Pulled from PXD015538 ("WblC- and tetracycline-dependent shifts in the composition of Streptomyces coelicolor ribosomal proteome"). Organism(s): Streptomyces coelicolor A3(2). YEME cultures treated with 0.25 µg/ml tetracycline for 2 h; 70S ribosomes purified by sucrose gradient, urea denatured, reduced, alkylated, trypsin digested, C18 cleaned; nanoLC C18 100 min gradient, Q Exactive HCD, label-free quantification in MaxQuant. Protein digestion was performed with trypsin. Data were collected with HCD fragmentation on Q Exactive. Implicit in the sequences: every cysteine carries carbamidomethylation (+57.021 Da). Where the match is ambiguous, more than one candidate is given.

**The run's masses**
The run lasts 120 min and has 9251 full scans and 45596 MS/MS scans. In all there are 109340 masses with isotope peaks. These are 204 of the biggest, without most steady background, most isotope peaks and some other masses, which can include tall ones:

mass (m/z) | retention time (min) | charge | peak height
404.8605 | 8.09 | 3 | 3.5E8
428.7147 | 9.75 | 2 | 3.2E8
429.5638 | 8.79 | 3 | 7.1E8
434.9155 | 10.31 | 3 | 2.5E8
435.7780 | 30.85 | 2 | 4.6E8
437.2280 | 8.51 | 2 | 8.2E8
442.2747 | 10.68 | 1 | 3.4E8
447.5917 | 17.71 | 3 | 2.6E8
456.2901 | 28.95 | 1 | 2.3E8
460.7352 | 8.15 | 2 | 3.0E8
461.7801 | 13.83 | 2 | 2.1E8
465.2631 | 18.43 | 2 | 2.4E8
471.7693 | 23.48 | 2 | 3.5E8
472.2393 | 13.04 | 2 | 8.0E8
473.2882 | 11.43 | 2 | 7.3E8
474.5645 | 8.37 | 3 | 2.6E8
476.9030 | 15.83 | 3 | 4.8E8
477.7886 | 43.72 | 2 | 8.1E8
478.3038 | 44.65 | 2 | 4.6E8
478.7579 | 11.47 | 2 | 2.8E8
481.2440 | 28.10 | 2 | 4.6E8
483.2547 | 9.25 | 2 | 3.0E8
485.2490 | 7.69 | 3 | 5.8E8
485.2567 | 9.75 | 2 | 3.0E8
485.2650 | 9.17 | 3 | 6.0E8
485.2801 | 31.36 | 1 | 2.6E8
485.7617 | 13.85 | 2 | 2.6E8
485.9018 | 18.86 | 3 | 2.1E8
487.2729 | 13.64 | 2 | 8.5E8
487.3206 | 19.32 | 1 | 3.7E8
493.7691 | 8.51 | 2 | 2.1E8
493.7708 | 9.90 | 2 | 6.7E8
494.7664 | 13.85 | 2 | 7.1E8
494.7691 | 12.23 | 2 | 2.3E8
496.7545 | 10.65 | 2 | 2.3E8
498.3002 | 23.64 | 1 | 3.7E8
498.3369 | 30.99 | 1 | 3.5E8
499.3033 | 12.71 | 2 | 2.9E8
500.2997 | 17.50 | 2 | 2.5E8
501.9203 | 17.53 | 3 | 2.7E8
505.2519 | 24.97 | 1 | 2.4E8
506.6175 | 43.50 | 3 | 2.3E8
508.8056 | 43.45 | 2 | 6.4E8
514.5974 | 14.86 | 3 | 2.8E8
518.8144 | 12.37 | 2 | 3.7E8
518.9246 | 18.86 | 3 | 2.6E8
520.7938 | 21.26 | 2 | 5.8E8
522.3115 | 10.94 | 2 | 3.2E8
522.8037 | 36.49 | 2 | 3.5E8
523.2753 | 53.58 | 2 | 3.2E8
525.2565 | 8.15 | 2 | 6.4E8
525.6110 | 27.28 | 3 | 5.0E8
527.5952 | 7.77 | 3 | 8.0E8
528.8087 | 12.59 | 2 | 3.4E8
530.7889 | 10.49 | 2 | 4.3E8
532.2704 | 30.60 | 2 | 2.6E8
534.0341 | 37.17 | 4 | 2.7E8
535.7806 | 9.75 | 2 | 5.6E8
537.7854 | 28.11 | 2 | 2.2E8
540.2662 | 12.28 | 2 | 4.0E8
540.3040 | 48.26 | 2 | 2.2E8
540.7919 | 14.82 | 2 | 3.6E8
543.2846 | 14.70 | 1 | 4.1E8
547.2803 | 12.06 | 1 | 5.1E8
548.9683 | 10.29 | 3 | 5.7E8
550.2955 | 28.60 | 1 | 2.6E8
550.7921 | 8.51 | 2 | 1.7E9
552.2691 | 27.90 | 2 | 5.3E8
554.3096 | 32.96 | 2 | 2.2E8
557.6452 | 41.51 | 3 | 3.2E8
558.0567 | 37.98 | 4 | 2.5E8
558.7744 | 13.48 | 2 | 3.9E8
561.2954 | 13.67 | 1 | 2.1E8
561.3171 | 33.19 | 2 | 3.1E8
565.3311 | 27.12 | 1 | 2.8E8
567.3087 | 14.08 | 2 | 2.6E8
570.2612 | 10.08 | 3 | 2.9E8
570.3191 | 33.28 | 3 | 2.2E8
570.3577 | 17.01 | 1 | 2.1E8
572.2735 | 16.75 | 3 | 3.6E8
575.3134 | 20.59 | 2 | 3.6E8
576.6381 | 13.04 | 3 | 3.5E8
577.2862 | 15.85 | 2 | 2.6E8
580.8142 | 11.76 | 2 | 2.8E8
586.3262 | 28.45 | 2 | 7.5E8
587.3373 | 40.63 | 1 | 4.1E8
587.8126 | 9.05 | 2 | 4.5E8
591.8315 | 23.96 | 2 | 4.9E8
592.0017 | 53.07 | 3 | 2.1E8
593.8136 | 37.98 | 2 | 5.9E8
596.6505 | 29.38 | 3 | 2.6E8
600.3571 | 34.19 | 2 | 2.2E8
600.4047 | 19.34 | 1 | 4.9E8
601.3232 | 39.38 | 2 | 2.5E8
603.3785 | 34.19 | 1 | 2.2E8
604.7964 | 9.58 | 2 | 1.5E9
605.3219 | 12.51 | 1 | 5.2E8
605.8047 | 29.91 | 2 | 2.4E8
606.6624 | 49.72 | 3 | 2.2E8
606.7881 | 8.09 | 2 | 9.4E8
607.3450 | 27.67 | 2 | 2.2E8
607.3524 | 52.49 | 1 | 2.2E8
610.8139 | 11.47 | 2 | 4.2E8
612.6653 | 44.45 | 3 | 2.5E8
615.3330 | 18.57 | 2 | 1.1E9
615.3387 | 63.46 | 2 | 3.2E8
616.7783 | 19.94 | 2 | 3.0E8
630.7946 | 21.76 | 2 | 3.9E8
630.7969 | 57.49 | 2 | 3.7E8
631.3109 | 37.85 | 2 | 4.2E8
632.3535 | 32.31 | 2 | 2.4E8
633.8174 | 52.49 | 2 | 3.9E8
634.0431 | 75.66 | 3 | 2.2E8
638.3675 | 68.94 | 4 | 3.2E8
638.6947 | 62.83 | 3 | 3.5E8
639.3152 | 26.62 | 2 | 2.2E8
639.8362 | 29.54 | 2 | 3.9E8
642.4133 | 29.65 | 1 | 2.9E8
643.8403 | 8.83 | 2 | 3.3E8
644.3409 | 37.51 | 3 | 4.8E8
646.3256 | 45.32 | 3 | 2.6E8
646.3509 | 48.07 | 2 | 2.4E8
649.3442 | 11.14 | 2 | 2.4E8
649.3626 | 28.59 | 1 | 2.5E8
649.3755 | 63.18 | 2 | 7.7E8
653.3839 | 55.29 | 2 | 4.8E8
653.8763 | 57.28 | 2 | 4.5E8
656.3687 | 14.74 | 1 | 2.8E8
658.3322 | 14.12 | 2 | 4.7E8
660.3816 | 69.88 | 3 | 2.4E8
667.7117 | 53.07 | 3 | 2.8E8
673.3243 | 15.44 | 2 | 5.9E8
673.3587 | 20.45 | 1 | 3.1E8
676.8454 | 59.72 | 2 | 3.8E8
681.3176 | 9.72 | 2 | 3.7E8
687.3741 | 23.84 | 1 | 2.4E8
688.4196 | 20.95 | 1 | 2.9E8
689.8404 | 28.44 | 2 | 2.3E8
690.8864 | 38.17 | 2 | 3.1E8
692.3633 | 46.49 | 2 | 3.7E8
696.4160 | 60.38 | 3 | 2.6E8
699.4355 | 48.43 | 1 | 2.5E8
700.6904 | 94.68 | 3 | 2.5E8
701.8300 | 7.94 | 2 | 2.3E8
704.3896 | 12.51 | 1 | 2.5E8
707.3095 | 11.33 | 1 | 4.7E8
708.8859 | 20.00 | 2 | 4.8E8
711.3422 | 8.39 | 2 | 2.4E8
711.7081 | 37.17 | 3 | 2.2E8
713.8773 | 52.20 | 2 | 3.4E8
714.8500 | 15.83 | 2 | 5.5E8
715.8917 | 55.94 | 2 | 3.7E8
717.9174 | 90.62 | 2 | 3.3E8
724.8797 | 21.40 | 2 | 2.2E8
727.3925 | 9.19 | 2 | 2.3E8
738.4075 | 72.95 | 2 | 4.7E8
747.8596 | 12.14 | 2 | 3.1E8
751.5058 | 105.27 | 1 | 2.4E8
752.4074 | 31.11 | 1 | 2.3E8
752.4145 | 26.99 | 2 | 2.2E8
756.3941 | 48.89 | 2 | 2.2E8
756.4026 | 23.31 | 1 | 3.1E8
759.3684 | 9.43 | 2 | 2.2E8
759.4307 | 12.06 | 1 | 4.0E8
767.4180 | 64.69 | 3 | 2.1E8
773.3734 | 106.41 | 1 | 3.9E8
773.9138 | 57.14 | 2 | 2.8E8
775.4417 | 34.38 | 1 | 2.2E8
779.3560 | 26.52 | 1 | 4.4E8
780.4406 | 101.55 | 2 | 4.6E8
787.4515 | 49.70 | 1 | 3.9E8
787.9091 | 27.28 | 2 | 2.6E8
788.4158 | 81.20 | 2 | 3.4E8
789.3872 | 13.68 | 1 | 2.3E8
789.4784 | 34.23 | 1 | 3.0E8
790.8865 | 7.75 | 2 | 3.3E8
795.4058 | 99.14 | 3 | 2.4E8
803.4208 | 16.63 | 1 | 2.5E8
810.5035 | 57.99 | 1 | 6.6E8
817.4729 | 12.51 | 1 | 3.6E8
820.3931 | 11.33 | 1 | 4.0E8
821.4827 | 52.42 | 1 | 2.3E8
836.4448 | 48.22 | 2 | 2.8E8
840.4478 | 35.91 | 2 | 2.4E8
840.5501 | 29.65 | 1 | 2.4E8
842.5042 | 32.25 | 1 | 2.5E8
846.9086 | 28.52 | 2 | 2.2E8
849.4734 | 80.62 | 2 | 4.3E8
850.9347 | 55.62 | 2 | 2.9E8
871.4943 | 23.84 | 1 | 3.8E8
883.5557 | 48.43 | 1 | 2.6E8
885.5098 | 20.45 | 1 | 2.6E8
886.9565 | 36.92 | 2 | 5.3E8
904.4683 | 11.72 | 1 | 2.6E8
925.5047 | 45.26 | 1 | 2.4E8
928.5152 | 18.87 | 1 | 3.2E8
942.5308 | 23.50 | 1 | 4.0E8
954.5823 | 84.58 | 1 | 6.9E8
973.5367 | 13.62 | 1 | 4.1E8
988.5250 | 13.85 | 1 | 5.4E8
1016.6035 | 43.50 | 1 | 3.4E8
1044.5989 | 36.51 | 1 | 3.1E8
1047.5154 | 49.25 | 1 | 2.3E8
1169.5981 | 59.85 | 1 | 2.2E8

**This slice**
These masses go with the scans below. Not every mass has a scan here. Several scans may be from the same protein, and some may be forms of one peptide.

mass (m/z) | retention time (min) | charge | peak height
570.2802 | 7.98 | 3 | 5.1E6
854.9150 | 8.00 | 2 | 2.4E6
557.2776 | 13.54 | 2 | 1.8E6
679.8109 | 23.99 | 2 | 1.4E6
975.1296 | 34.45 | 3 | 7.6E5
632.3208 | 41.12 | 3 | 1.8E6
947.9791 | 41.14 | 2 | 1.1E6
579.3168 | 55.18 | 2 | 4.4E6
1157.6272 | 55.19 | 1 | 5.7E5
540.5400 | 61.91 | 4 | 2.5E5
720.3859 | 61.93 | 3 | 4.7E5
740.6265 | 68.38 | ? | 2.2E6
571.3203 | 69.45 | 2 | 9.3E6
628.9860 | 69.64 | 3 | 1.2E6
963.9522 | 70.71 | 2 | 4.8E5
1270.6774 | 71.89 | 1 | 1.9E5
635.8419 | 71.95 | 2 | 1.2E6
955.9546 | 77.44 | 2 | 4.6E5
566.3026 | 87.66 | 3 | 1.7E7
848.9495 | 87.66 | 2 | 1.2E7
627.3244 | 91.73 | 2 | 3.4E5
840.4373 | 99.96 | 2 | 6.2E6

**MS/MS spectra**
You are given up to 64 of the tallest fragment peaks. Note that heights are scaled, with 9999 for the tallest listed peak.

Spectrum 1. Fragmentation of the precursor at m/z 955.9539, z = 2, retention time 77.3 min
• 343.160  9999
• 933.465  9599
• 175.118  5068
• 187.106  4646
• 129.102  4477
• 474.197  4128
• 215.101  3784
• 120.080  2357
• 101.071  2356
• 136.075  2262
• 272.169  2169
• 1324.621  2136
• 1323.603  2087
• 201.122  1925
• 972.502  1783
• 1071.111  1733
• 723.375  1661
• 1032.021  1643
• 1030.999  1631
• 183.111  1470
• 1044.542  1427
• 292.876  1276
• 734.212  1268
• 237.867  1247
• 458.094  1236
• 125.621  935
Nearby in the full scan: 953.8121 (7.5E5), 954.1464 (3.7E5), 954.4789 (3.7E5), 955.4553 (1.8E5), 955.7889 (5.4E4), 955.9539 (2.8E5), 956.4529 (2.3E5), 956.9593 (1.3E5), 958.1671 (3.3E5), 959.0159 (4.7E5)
Peptide candidates:
1. DVQMIFQDPYSSLNPR with an M+1 precursor (85%)
From: Oligopeptide ABC transporter ATP-binding protein (SCO5480, O86575)
Marked peaks: y1 (175.118), y2 (272.169), y8 (933.465), b2 (215.101), b3 (343.160), b4 (474.197), a2 (187.106), int. SL-H2O (183.111), int. SL (201.122), Imm-Q (101.071), Imm-F (120.080), Imm-Y (136.075)

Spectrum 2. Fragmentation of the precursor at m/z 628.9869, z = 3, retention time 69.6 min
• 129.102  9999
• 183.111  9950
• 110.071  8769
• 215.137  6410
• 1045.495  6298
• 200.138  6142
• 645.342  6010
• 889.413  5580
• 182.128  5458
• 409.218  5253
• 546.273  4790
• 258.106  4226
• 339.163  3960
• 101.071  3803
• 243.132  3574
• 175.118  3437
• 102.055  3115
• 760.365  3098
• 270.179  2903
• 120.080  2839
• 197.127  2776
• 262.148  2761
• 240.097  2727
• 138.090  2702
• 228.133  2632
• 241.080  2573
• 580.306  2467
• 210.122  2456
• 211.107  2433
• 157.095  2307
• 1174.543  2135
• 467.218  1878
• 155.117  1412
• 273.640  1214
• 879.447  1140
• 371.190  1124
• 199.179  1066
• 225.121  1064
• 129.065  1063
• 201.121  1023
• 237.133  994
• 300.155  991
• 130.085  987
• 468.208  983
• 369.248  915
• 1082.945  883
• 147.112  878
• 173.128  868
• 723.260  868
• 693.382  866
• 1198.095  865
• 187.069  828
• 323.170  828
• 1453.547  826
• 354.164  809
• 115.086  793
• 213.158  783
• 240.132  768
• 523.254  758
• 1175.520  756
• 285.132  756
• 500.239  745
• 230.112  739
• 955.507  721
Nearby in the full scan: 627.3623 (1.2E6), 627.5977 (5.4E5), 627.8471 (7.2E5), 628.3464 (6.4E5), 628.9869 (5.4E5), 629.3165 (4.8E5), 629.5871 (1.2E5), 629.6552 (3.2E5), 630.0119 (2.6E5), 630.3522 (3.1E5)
Peptide candidates:
1. QVQEILEGVEDVHFSR (90%)
From: PhoH-like protein (SCO2532, Q9L2L5)
Marked peaks: y1 (175.118), y2 (262.148), y3 (409.218), y4 (546.273), y4^2+ (273.640), y5 (645.342), y5^2+ (323.170), y6 (760.365), y7 (889.413), y9 (1045.495), y9^2+ (523.254), y10 (1174.543), b2 (228.133), b2-H2O (210.122), b2-NH3 (211.107), b3-NH3 (339.163), b4-H2O (467.218), b4-NH3 (468.208), b5-H2O (580.306), b6-H2O (693.382), b8-H2O (879.447), a1 (101.071), a2 (200.138), int. GV-CO (129.102), int. GV (157.095), int. EG (187.069), int. EI-CO (215.137), int. EI-H2O (225.121), int. QE-CO (230.112), int. VH (237.133), int. QE-H2O (240.097), int. EI (243.132), int. QE (258.106), int. HF (285.132), int. LEG (300.155), int. QEI (371.190), Imm-E (102.055), Imm-H (110.071), Imm-F (120.080)

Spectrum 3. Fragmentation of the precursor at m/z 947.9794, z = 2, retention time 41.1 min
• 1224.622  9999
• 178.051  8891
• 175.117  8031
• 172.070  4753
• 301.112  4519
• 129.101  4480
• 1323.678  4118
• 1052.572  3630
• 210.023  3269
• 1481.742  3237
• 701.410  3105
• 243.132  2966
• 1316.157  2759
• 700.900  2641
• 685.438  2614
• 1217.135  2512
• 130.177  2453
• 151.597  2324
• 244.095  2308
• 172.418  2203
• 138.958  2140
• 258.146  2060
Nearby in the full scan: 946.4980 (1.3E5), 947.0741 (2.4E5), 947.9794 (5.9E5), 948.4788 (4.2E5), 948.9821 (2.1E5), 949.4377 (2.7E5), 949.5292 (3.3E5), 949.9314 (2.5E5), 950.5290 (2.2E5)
Peptide candidates:
1. GNEISAVGDTHEVALVQR (90%)
From: PhoH-like protein (SCO2532, Q9L2L5)
Marked peaks: y1 (175.117), y6 (685.438), y9 (1052.572), y11 (1224.622), y12 (1323.678), y14 (1481.742), b2 (172.070), b3 (301.112), int. EI (243.132)

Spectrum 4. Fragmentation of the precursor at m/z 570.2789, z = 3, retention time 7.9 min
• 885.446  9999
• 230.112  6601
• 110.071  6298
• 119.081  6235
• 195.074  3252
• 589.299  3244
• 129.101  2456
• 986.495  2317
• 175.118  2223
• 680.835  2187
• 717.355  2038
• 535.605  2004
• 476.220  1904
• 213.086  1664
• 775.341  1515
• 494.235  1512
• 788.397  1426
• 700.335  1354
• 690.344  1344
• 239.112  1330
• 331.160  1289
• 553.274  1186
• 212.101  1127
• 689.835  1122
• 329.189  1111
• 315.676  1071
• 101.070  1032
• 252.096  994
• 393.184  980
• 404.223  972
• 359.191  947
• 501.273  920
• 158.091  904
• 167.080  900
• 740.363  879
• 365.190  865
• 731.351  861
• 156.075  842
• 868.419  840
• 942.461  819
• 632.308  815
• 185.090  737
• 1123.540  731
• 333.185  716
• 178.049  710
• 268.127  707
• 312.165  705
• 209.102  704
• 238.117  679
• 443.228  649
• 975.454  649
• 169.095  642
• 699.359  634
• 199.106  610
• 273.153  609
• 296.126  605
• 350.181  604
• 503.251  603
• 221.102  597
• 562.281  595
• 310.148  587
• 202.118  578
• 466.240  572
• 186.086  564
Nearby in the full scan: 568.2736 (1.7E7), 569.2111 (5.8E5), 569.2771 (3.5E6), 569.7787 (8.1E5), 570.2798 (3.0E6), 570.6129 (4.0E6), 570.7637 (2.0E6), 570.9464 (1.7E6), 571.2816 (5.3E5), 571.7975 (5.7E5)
Peptide candidates:
1. TQTPSAHTPAQGQASAR (99%)
From: PhoH-like protein (SCO2532, Q9L2L5)
Marked peaks: y1 (175.118), y3 (333.185), y4 (404.223), y6 (589.299), y7 (717.355), y8 (788.397), y9 (885.446), y9^2+ (443.228), y10 (986.495), y11 (1123.540), y11^2+ (562.281), y14^2+ (689.835), y15^2+ (740.363), b2 (230.112), b3 (331.160), y1-NH3 (158.091), y7-H2O (699.359), y7-NH3 (700.335), y7-H2O^2+ (350.181), y9-NH3 (868.419), y11-H2O^2+ (553.274), y13-H2O^2+ (632.308), y14-H2O^2+ (680.835), y15-H2O^2+ (731.351), b2-H2O (212.101), b2-NH3 (213.086), b10-NH3 (975.454), a2 (202.118), int. PS-H2O (167.080), int. PA (169.095), int. PS (185.090), int. QG (186.086), int. TP (199.106), int. AH (209.102), int. HT-H2O (221.102), int. HT (239.112), int. AHT (310.148), int. PSAH (393.184), int. PSAHT (494.235), Imm-Q (101.070), Imm-H (110.071)

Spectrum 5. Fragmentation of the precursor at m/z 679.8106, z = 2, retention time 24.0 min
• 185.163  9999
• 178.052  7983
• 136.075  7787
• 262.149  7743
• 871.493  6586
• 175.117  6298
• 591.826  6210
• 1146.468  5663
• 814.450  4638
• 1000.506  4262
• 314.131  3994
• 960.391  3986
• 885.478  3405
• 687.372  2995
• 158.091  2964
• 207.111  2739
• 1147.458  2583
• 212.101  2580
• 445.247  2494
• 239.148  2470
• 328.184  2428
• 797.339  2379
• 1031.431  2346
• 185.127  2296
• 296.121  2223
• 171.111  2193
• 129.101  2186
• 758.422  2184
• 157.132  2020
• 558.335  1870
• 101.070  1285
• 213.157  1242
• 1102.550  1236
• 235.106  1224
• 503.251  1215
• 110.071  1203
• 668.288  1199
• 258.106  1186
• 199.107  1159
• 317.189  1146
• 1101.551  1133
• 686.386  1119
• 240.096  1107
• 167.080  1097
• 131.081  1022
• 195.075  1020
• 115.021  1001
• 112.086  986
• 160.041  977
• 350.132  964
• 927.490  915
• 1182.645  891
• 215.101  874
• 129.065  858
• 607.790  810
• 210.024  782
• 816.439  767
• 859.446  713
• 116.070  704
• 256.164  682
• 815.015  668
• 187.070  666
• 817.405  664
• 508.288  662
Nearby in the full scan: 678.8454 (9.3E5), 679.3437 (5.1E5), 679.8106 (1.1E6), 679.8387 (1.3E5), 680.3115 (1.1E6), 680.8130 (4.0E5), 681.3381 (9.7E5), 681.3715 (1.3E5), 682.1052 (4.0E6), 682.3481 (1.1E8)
Peptide candidates:
1. IVDAYEQYDSR (99%)
From: PhoH-like protein (SCO2532, Q9L2L5)
Marked peaks: y1 (175.117), y2 (262.149), y5 (668.288), y6 (797.339), y7 (960.391), y8 (1031.431), y9 (1146.468), b2 (213.157), b3 (328.184), y1-NH3 (158.091), a2 (185.163), int. DAY (350.132), Imm-Q (101.070), Imm-R-NH3 (112.086), Imm-Y (136.075)
Apparently also in the isolation window: SAPTDAGAQLGNVR (2+), giving y4 (445.247), y6 (686.386), y8 (814.450), y9 (885.478), y10 (1000.506), y11 (1101.551)

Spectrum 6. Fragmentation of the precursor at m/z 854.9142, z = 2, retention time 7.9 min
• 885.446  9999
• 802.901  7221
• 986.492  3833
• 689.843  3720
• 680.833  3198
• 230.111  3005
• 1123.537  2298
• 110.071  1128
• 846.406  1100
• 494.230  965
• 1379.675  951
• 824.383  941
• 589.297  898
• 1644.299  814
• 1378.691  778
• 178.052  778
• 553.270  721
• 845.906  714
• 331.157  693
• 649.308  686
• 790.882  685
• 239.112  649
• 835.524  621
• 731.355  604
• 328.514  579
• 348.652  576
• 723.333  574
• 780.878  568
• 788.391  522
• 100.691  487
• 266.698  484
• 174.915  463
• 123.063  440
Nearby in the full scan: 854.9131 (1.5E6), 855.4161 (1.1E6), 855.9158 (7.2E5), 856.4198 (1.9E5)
Same neutral mass as scan 4, in a different charge state and at about the same time. Shared peaks include that scan's b2, b3, y6, y8, y9, y10, y11 and y14^2+.
Peptide candidates:
1. TQTPSAHTPAQGQASAR (90%)
From: PhoH-like protein (SCO2532, Q9L2L5)
Marked peaks: y6 (589.297), y8 (788.391), y9 (885.446), y10 (986.492), y11 (1123.537), y14 (1378.691), y14^2+ (689.843), b2 (230.111), b3 (331.157), b7 (723.333), b8 (824.383), y11-H2O^2+ (553.270), y14-H2O^2+ (680.833), y15-H2O^2+ (731.355), precursor-H2O^2+ (845.906), precursor-NH3^2+ (846.406), int. HT (239.112), int. PSAHT (494.230), Imm-H (110.071)

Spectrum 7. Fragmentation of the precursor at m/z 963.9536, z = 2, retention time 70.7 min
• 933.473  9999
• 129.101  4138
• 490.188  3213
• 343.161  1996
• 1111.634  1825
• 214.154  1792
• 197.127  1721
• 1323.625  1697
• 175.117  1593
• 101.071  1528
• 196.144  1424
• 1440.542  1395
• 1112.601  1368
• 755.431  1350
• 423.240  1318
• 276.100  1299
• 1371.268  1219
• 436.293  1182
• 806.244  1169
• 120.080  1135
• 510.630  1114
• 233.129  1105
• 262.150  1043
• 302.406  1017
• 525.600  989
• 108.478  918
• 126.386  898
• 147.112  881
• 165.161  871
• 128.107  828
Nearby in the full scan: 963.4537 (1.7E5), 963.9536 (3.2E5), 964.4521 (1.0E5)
Peptide candidates:
1. DVQM(+15.99)IFQDPYSSLNPR with an M+1 precursor (85%)
From: Oligopeptide ABC transporter ATP-binding protein (SCO5480, O86575)
Marked peaks: y1 (175.117), y8 (933.473), y11 (1323.625), b3 (343.161), b4 (490.188), Imm-Q (101.071), Imm-F (120.080)

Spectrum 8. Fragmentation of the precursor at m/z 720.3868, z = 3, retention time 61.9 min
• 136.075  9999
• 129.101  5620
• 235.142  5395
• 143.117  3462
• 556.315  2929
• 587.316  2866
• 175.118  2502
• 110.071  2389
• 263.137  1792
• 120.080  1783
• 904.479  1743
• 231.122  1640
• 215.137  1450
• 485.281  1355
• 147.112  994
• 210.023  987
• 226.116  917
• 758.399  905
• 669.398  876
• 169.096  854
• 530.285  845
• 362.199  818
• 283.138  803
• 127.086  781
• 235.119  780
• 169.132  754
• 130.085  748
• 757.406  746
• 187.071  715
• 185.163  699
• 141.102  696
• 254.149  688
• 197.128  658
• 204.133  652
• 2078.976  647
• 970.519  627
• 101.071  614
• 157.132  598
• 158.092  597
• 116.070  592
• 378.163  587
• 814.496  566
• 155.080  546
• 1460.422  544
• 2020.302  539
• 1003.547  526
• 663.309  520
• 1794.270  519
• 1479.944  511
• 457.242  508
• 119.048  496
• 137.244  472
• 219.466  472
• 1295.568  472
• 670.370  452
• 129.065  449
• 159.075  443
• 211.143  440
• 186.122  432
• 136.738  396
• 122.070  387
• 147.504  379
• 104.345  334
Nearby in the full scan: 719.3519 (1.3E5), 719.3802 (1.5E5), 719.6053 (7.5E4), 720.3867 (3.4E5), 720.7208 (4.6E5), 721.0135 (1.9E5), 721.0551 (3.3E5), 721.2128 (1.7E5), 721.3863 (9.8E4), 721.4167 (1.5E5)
Peptide candidates:
1. YVDAIDKHTIVFGIGPAGTGK (99%)
From: PhoH-like protein (SCO2532, Q9L2L5)
Marked peaks: y1 (147.112), y2 (204.133), y4 (362.199), y6 (530.285), y7 (587.316), y9 (757.406), y10 (904.479), y11 (1003.547), b2 (263.137), b3 (378.163), y1-H2O (129.101), y1-NH3 (130.085), y2-H2O (186.122), a2 (235.142), int. AG-CO (101.071), int. GP-CO (127.086), int. AG (129.065), int. PA-CO (141.102), int. GP (155.080), int. GT (159.075), int. PA (169.096), int. DA (187.071), int. TI-H2O (197.128), int. TI (215.137), int. GPA (226.116), int. GPAG (283.138), Imm-H (110.071), Imm-F (120.080), Imm-Y (136.075)

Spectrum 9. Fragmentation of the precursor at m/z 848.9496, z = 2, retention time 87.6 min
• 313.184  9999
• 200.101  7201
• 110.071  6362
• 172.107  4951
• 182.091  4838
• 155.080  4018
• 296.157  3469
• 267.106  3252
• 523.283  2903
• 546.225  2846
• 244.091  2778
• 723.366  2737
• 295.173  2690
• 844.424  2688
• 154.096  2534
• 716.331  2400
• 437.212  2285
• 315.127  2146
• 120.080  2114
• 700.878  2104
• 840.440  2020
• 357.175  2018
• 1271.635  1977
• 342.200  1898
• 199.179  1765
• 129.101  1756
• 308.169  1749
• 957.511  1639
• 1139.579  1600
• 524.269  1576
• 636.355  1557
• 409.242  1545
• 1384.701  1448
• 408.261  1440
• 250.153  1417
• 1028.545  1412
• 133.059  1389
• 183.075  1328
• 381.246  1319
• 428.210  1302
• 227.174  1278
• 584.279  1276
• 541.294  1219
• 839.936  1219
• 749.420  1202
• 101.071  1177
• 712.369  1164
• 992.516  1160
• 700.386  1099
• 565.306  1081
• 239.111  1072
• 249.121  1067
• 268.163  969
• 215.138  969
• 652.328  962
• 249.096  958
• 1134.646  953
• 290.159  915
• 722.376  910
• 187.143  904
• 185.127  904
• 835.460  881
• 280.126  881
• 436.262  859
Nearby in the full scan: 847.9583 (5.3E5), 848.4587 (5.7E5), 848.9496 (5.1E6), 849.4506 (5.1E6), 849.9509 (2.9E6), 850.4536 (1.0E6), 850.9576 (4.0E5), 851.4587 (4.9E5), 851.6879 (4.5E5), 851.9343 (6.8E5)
Peptide candidates:
1. QALLDQALKGLHEFGG (99%)
From: Uncharacterized protein (SCO1512, Q9L295)
Marked peaks: y2 (133.059), y3 (280.126), y5 (546.225), y7 (716.331), y8 (844.424), y9 (957.511), y10 (1028.545), y12 (1271.635), y13 (1384.701), b2 (200.101), b3 (313.184), b5 (541.294), y11-NH3 (1139.579), b2-H2O (182.091), b2-NH3 (183.075), b3-H2O (295.173), b3-NH3 (296.157), b4-H2O (408.261), b4-NH3 (409.242), b5-H2O (523.283), b5-NH3 (524.269), b6-NH3 (652.328), b7-H2O (722.376), b7-NH3 (723.366), b8-H2O (835.460), b11-NH3 (1134.646), b12-NH3^2+ (636.355), b13-H2O^2+ (700.386), b13-NH3^2+ (700.878), a1 (101.071), a2 (172.107), precursor-H2O^2+ (839.936), precursor-NH3^2+ (840.440), int. AL (185.127), int. LL-CO (199.179), int. LL (227.174), int. HE-CO (239.111), int. DQ (244.091), int. HE-H2O (249.096), int. HE (267.106), int. GLH (308.169), int. DQA (315.127), int. LLD (342.200), int. LDQ (357.175), int. LDQA (428.210), int. KGLH (436.262), int. GLHE (437.212), Imm-H (110.071), Imm-F (120.080)

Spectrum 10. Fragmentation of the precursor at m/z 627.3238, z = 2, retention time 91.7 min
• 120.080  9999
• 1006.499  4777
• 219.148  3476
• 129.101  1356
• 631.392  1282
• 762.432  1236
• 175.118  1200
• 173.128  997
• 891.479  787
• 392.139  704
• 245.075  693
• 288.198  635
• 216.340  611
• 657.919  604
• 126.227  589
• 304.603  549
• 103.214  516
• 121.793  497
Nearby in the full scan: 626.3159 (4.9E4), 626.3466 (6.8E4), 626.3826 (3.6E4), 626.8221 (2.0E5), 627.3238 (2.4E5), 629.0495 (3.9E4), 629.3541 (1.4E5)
Peptide candidates:
1. VFDEMMLVLR with an M+1 precursor (99%)
From: PhoH-like protein (SCO2532, Q9L2L5)
Marked peaks: y1 (175.118), y2 (288.198), y5 (631.392), y6 (762.432), y7 (891.479), y8 (1006.499), a2 (219.148), int. DE (245.075), Imm-F (120.080)

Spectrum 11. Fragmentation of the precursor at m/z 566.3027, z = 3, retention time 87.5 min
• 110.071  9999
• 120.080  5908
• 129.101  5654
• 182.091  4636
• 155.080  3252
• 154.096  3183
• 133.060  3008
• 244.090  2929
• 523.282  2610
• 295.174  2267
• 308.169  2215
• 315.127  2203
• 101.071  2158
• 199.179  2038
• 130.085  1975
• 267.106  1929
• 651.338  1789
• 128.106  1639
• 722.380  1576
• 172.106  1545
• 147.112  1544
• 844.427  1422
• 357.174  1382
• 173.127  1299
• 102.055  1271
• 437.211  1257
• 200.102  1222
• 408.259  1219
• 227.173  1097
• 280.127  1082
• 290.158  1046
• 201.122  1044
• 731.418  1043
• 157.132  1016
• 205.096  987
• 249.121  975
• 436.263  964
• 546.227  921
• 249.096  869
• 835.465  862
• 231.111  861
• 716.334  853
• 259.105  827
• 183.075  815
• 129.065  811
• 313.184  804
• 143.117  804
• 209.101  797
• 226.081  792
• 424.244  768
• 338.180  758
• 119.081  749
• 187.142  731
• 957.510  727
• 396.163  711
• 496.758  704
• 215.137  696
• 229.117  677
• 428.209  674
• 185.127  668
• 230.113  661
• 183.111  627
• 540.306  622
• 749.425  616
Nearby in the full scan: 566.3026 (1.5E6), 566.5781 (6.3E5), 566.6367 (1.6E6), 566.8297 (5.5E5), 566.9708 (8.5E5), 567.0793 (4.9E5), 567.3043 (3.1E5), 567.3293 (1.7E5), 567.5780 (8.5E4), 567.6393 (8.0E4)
Same neutral mass as scan 9, at another charge and at about the same time. Recurring here: scan 9's b2, b3, y2, y3, y5, y7, y8 and y9.
Peptide candidates:
1. QALLDQALKGLHEFGG (99%)
From: Uncharacterized protein (SCO1512, Q9L295)
Marked peaks: y2 (133.060), y3 (280.127), y5 (546.227), y7 (716.334), y8 (844.427), y9 (957.510), b2 (200.102), b3 (313.184), b2-H2O (182.091), b2-NH3 (183.075), b3-H2O (295.174), b4-H2O (408.259), b5-H2O (523.282), b6-H2O (651.338), b7-H2O (722.380), b8-H2O (835.465), a1 (101.071), a2 (172.106), int. AL-CO (157.132), int. AL (185.127), int. LL-CO (199.179), int. LD-CO (201.122), int. FG (205.096), int. LL (227.173), int. LD (229.117), int. DQ (244.090), int. HE-H2O (249.096), int. HE (267.106), int. GLH (308.169), int. DQA (315.127), int. LDQ (357.174), int. LDQA (428.209), int. KGLH (436.263), int. GLHE (437.211), Imm-E (102.055), Imm-H (110.071), Imm-F (120.080)

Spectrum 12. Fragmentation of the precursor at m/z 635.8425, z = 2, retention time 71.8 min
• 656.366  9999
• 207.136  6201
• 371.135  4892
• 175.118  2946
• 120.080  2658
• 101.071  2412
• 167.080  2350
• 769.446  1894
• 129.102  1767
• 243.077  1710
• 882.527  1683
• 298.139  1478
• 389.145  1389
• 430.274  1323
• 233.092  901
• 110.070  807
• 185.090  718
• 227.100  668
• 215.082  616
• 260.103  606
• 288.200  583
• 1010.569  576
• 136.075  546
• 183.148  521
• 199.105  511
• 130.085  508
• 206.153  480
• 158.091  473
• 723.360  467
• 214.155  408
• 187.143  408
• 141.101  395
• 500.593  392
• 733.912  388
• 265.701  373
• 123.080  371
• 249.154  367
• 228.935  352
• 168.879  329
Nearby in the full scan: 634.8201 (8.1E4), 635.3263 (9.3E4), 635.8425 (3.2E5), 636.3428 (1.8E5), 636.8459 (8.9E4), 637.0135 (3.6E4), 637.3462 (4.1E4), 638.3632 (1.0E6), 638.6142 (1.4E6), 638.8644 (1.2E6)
Peptide candidates:
1. EMQLIPEALAR (95%)
From: Uncharacterized protein (SCO5191, Q9FCJ7)
Marked peaks: y1 (175.118), y4 (430.274), y6 (656.366), y7 (769.446), y8 (882.527), b3 (389.145), y1-NH3 (158.091), b2-H2O (243.077), b3-H2O (371.135), a2 (233.092), int. PE-CO (199.105), int. PE (227.100), int. MQ (260.103), int. PEA (298.139), Imm-Q (101.071)

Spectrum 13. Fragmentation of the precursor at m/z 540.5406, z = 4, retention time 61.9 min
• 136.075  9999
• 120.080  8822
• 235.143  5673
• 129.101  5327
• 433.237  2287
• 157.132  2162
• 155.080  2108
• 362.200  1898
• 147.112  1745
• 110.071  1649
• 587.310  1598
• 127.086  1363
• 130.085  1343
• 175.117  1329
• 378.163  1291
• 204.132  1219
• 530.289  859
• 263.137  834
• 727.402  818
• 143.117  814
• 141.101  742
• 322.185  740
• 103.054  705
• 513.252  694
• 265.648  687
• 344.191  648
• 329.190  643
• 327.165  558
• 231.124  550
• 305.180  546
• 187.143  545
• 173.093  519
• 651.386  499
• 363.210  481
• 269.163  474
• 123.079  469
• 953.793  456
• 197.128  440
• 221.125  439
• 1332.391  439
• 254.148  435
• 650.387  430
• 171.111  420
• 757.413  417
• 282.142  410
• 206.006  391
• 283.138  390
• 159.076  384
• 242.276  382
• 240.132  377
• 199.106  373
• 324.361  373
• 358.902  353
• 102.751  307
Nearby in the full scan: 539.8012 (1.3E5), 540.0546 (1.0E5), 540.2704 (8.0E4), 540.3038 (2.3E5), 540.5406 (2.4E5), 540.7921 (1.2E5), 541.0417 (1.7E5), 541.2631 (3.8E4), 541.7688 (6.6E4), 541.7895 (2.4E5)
The same neutral mass as scan 8, in a different charge state and at about the same time. Recurring here: that scan's b2, b3, y1, y2, y4, y6, y7 and y9.
Peptide candidates:
1. YVDAIDKHTIVFGIGPAGTGK (99%)
From: PhoH-like protein (SCO2532, Q9L2L5)
Marked peaks: y1 (147.112), y2 (204.132), y3 (305.180), y4 (362.200), y5 (433.237), y6 (530.289), y6^2+ (265.648), y7 (587.310), y9 (757.413), b2 (263.137), b3 (378.163), y1-H2O (129.101), y1-NH3 (130.085), y4-H2O (344.191), y4-NH3^2+ (173.093), b9-H2O^2+ (513.252), a2 (235.143), int. GP-CO (127.086), int. GI-CO (143.117), int. GP (155.080), int. GT (159.076), int. GI (171.111), int. GPAG (283.138), int. PAGT (327.165), Imm-H (110.071), Imm-F (120.080), Imm-Y (136.075)

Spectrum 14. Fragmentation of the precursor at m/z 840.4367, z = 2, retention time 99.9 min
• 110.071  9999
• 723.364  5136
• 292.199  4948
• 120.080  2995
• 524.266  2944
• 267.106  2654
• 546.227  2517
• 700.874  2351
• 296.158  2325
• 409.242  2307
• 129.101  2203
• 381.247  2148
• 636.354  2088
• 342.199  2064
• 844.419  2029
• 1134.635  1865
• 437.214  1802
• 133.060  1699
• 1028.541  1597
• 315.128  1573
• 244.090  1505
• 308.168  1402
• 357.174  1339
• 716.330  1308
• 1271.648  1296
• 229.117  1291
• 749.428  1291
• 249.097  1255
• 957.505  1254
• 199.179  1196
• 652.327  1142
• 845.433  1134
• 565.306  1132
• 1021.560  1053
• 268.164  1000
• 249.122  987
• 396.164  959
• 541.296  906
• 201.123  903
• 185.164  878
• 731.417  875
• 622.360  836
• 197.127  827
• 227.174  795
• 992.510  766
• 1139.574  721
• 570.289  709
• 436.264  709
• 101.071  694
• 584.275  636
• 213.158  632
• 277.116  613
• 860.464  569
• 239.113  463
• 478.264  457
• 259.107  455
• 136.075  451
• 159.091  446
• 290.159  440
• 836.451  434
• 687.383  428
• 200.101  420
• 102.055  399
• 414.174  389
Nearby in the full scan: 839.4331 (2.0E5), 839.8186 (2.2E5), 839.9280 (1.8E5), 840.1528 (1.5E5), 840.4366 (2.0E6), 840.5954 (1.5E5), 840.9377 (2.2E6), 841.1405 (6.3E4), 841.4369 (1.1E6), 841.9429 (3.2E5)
Compared with scan 9, the neutral mass is about 17.03 Da lighter. Shared peaks include scan 9's y2, y5, y7, y8, y9 and y10. Moved by the same mass: scan 9's b3 to 296.158, b5 to 524.266.
Peptide candidates:
1. (-17.03)-QALLDQALKGLHEFGG (99%)
From: Uncharacterized protein (SCO1512, Q9L295)
Marked peaks: y2 (133.060), y5 (546.227), y7 (716.330), y8 (844.419), y9 (957.505), y10 (1028.541), b3 (296.158), b4 (409.242), b5 (524.266), b6 (652.327), b7 (723.364), b8 (836.451), b10 (1021.560), b11 (1134.635), b12^2+ (636.354), b13^2+ (700.874), y11-NH3 (1139.574), y11-NH3^2+ (570.289), a3 (268.164), a4 (381.247), int. LL-CO (199.179), int. QA (200.101), int. LD-CO (201.123), int. LL (227.174), int. LD (229.117), int. HE-CO (239.113), int. DQ (244.090), int. HE-H2O (249.097), int. EF-CO (249.122), int. EF-H2O (259.107), int. HE (267.106), int. EF (277.116), int. GLH (308.168), int. DQA (315.128), int. LLD (342.199), int. LDQ (357.174), int. HEF-H2O (396.164), int. HEF (414.174), int. KGLH (436.264), int. GLHE (437.214), Imm-Q (101.071), Imm-E (102.055), Imm-H (110.071), Imm-F (120.080)

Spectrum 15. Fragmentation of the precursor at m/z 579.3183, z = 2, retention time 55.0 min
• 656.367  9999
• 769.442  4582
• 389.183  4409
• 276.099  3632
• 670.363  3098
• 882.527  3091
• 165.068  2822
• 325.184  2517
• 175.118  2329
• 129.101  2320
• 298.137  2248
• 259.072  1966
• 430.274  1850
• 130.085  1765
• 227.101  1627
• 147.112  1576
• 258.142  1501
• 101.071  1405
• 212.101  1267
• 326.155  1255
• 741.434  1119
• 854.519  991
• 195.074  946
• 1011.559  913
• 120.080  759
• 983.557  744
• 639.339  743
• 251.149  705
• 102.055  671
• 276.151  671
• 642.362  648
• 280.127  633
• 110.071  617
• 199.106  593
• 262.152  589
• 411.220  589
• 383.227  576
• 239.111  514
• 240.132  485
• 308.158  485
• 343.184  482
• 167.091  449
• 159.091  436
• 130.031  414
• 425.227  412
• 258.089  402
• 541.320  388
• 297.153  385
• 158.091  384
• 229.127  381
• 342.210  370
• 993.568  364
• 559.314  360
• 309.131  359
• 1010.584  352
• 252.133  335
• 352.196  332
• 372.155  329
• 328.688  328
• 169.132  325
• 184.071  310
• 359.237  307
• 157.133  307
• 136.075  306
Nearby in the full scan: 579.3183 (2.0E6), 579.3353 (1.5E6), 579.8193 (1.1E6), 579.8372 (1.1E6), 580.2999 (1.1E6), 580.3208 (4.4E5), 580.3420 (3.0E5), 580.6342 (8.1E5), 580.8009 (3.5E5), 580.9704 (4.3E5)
Compared with scan 12, the neutral mass is about 113.05 Da lighter. Shared peaks include that scan's y1, y4, y6, y7 and y8. Shifted by that mass: scan 12's b3 to 276.099 (b2 here).
Peptide candidates:
1. M(+15.99)QLIPEALAR (99%)
From: Uncharacterized protein (SCO5191, Q9FCJ7)
Marked peaks: y1 (175.118), y3 (359.237), y4 (430.274), y5 (559.314), y6 (656.367), y6^2+ (328.688), y7 (769.442), y8 (882.527), y9 (1010.584), b2 (276.099), b3 (389.183), y1-NH3 (158.091), y2-NH3 (229.127), y3-NH3 (342.210), y6-NH3 (639.339), y9-NH3 (993.568), b2-CH4SO (212.101), b2-H2O (258.089), b2-NH3 (259.072), b3-CH4SO (325.184), b3-NH3 (372.155), int. PE-CO (199.106), int. PE (227.101), int. PEA-H2O (280.127), int. PEA (298.137), int. IPEA (411.220), Imm-Q (101.071), Imm-E (102.055)

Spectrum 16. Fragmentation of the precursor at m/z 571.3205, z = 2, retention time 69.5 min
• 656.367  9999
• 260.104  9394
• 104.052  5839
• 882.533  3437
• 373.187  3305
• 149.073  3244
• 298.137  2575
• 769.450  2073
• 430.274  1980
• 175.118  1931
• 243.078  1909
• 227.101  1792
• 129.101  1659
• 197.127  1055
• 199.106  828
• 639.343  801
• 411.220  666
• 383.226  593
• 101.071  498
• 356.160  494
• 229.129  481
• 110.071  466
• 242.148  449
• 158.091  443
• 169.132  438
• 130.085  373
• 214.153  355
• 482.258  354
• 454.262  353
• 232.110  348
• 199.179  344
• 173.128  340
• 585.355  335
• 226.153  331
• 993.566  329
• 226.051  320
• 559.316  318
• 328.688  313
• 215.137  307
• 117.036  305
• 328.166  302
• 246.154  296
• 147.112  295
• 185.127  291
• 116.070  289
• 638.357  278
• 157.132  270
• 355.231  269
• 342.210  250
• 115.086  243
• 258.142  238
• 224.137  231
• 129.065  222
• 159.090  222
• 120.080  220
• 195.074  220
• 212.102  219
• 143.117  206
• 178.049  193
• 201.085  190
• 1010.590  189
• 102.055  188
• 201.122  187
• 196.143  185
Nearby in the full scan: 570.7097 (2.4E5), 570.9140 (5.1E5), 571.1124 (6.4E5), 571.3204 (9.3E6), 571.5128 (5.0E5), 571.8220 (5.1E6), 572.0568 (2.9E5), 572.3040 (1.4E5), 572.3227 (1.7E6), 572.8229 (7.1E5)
Compared with scan 15, this peptide measures about 16.00 Da lighter. Recurring here: that scan's y1, y4, y5, y6, y6^2+, y7, y8 and y9. Shifted by that mass: scan 15's b2 to 260.104, b3 to 373.187.
Peptide candidates:
1. MQLIPEALAR (99%)
From: Uncharacterized protein (SCO5191, Q9FCJ7)
Marked peaks: y1 (175.118), y2 (246.154), y4 (430.274), y5 (559.316), y6 (656.367), y6^2+ (328.688), y7 (769.450), y8 (882.533), y9 (1010.590), b2 (260.104), b3 (373.187), y1-NH3 (158.091), y2-NH3 (229.129), y3-NH3 (342.210), y6-H2O (638.357), y6-NH3 (639.343), y9-NH3 (993.566), b2-NH3 (243.078), b3-NH3 (356.160), a2 (232.110), int. AL-CO (157.132), int. AL (185.127), int. PE-CO (199.106), int. EA (201.085), int. QL-CO (214.153), int. PE (227.101), int. QL (242.148), int. PEA (298.137), int. QLI (355.231), int. IPEA (411.220), int. PEALA (482.258), Imm-Q (101.071), Imm-E (102.055), Imm-M (104.052)

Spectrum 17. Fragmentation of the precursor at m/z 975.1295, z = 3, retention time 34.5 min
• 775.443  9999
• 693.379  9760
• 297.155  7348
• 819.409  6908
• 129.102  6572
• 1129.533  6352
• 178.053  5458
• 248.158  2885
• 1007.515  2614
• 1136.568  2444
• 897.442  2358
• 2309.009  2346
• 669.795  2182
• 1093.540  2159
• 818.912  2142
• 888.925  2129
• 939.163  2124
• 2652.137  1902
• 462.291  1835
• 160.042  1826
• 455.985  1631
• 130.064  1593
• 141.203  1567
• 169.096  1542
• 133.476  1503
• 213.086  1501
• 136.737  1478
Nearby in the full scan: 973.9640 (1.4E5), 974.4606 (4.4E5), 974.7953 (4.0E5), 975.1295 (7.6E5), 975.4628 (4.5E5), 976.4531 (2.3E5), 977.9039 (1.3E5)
Peptide candidates:
1. SDEAKDEAVAIPAQSDGTESTSAGAATLTK with an M+2 precursor (60%)
From: Oligopeptide ABC transporter ATP-binding protein (SCO5480, O86575), if the peptide is right
Marked peaks: y2 (248.158), y4 (462.291), y12 (1136.568), b11 (1129.533), y1-H2O (129.102)

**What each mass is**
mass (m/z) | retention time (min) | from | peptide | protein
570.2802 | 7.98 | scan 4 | TQTPSAHTPAQGQASAR | PhoH-like protein (Q9L2L5)
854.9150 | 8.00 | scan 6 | TQTPSAHTPAQGQASAR | PhoH-like protein (Q9L2L5)
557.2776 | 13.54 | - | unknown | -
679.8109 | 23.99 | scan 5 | IVDAYEQYDSR | PhoH-like protein (Q9L2L5)
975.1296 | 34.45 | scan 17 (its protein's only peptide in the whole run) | SDEAKDEAVAIPAQSDGTESTSAGAATLTK with an M+2 precursor (uncertain) | Oligopeptide ABC transporter ATP-binding protein (O86575), if the peptide is right (rests on one peptide)
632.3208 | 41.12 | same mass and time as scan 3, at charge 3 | GNEISAVGDTHEVALVQR | PhoH-like protein (Q9L2L5)
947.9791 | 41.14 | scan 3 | GNEISAVGDTHEVALVQR | PhoH-like protein (Q9L2L5)
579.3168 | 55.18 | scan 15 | M(+15.99)QLIPEALAR | Uncharacterized protein (Q9FCJ7)
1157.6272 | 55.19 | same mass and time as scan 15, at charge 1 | M(+15.99)QLIPEALAR | Uncharacterized protein (Q9FCJ7)
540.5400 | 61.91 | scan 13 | YVDAIDKHTIVFGIGPAGTGK | PhoH-like protein (Q9L2L5)
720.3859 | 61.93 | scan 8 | YVDAIDKHTIVFGIGPAGTGK | PhoH-like protein (Q9L2L5)
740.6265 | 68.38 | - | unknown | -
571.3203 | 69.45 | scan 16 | MQLIPEALAR | Uncharacterized protein (Q9FCJ7)
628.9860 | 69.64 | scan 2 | QVQEILEGVEDVHFSR | PhoH-like protein (Q9L2L5)
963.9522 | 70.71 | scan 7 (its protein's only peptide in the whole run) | DVQM(+15.99)IFQDPYSSLNPR with an M+1 precursor | Oligopeptide ABC transporter ATP-binding protein (O86575) (rests on one peptide)
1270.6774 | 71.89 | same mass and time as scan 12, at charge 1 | EMQLIPEALAR | Uncharacterized protein (Q9FCJ7)
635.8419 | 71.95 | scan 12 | EMQLIPEALAR | Uncharacterized protein (Q9FCJ7)
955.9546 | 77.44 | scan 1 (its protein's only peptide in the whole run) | DVQMIFQDPYSSLNPR with an M+1 precursor | Oligopeptide ABC transporter ATP-binding protein (O86575) (rests on one peptide)
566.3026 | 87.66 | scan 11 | QALLDQALKGLHEFGG | Uncharacterized protein (Q9L295)
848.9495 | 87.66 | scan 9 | QALLDQALKGLHEFGG | Uncharacterized protein (Q9L295)
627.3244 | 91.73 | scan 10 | VFDEMMLVLR with an M+1 precursor | PhoH-like protein (Q9L2L5)
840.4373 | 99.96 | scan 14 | (-17.03)-QALLDQALKGLHEFGG | Uncharacterized protein (Q9L295)

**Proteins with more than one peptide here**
- Scans 2, 3, 4, 5, 6, 8, 10 and 13: 6 peptides of PhoH-like protein (SCO2532, Q9L2L5). These scans cover residues 2-18, 54-81, 138-158, 296-311 and 326-336 of its 359 residues.
- Scans 12, 15 and 16: 2 peptides of Uncharacterized protein (SCO5191, Q9FCJ7). These scans cover residues 51-61 of its 107 residues.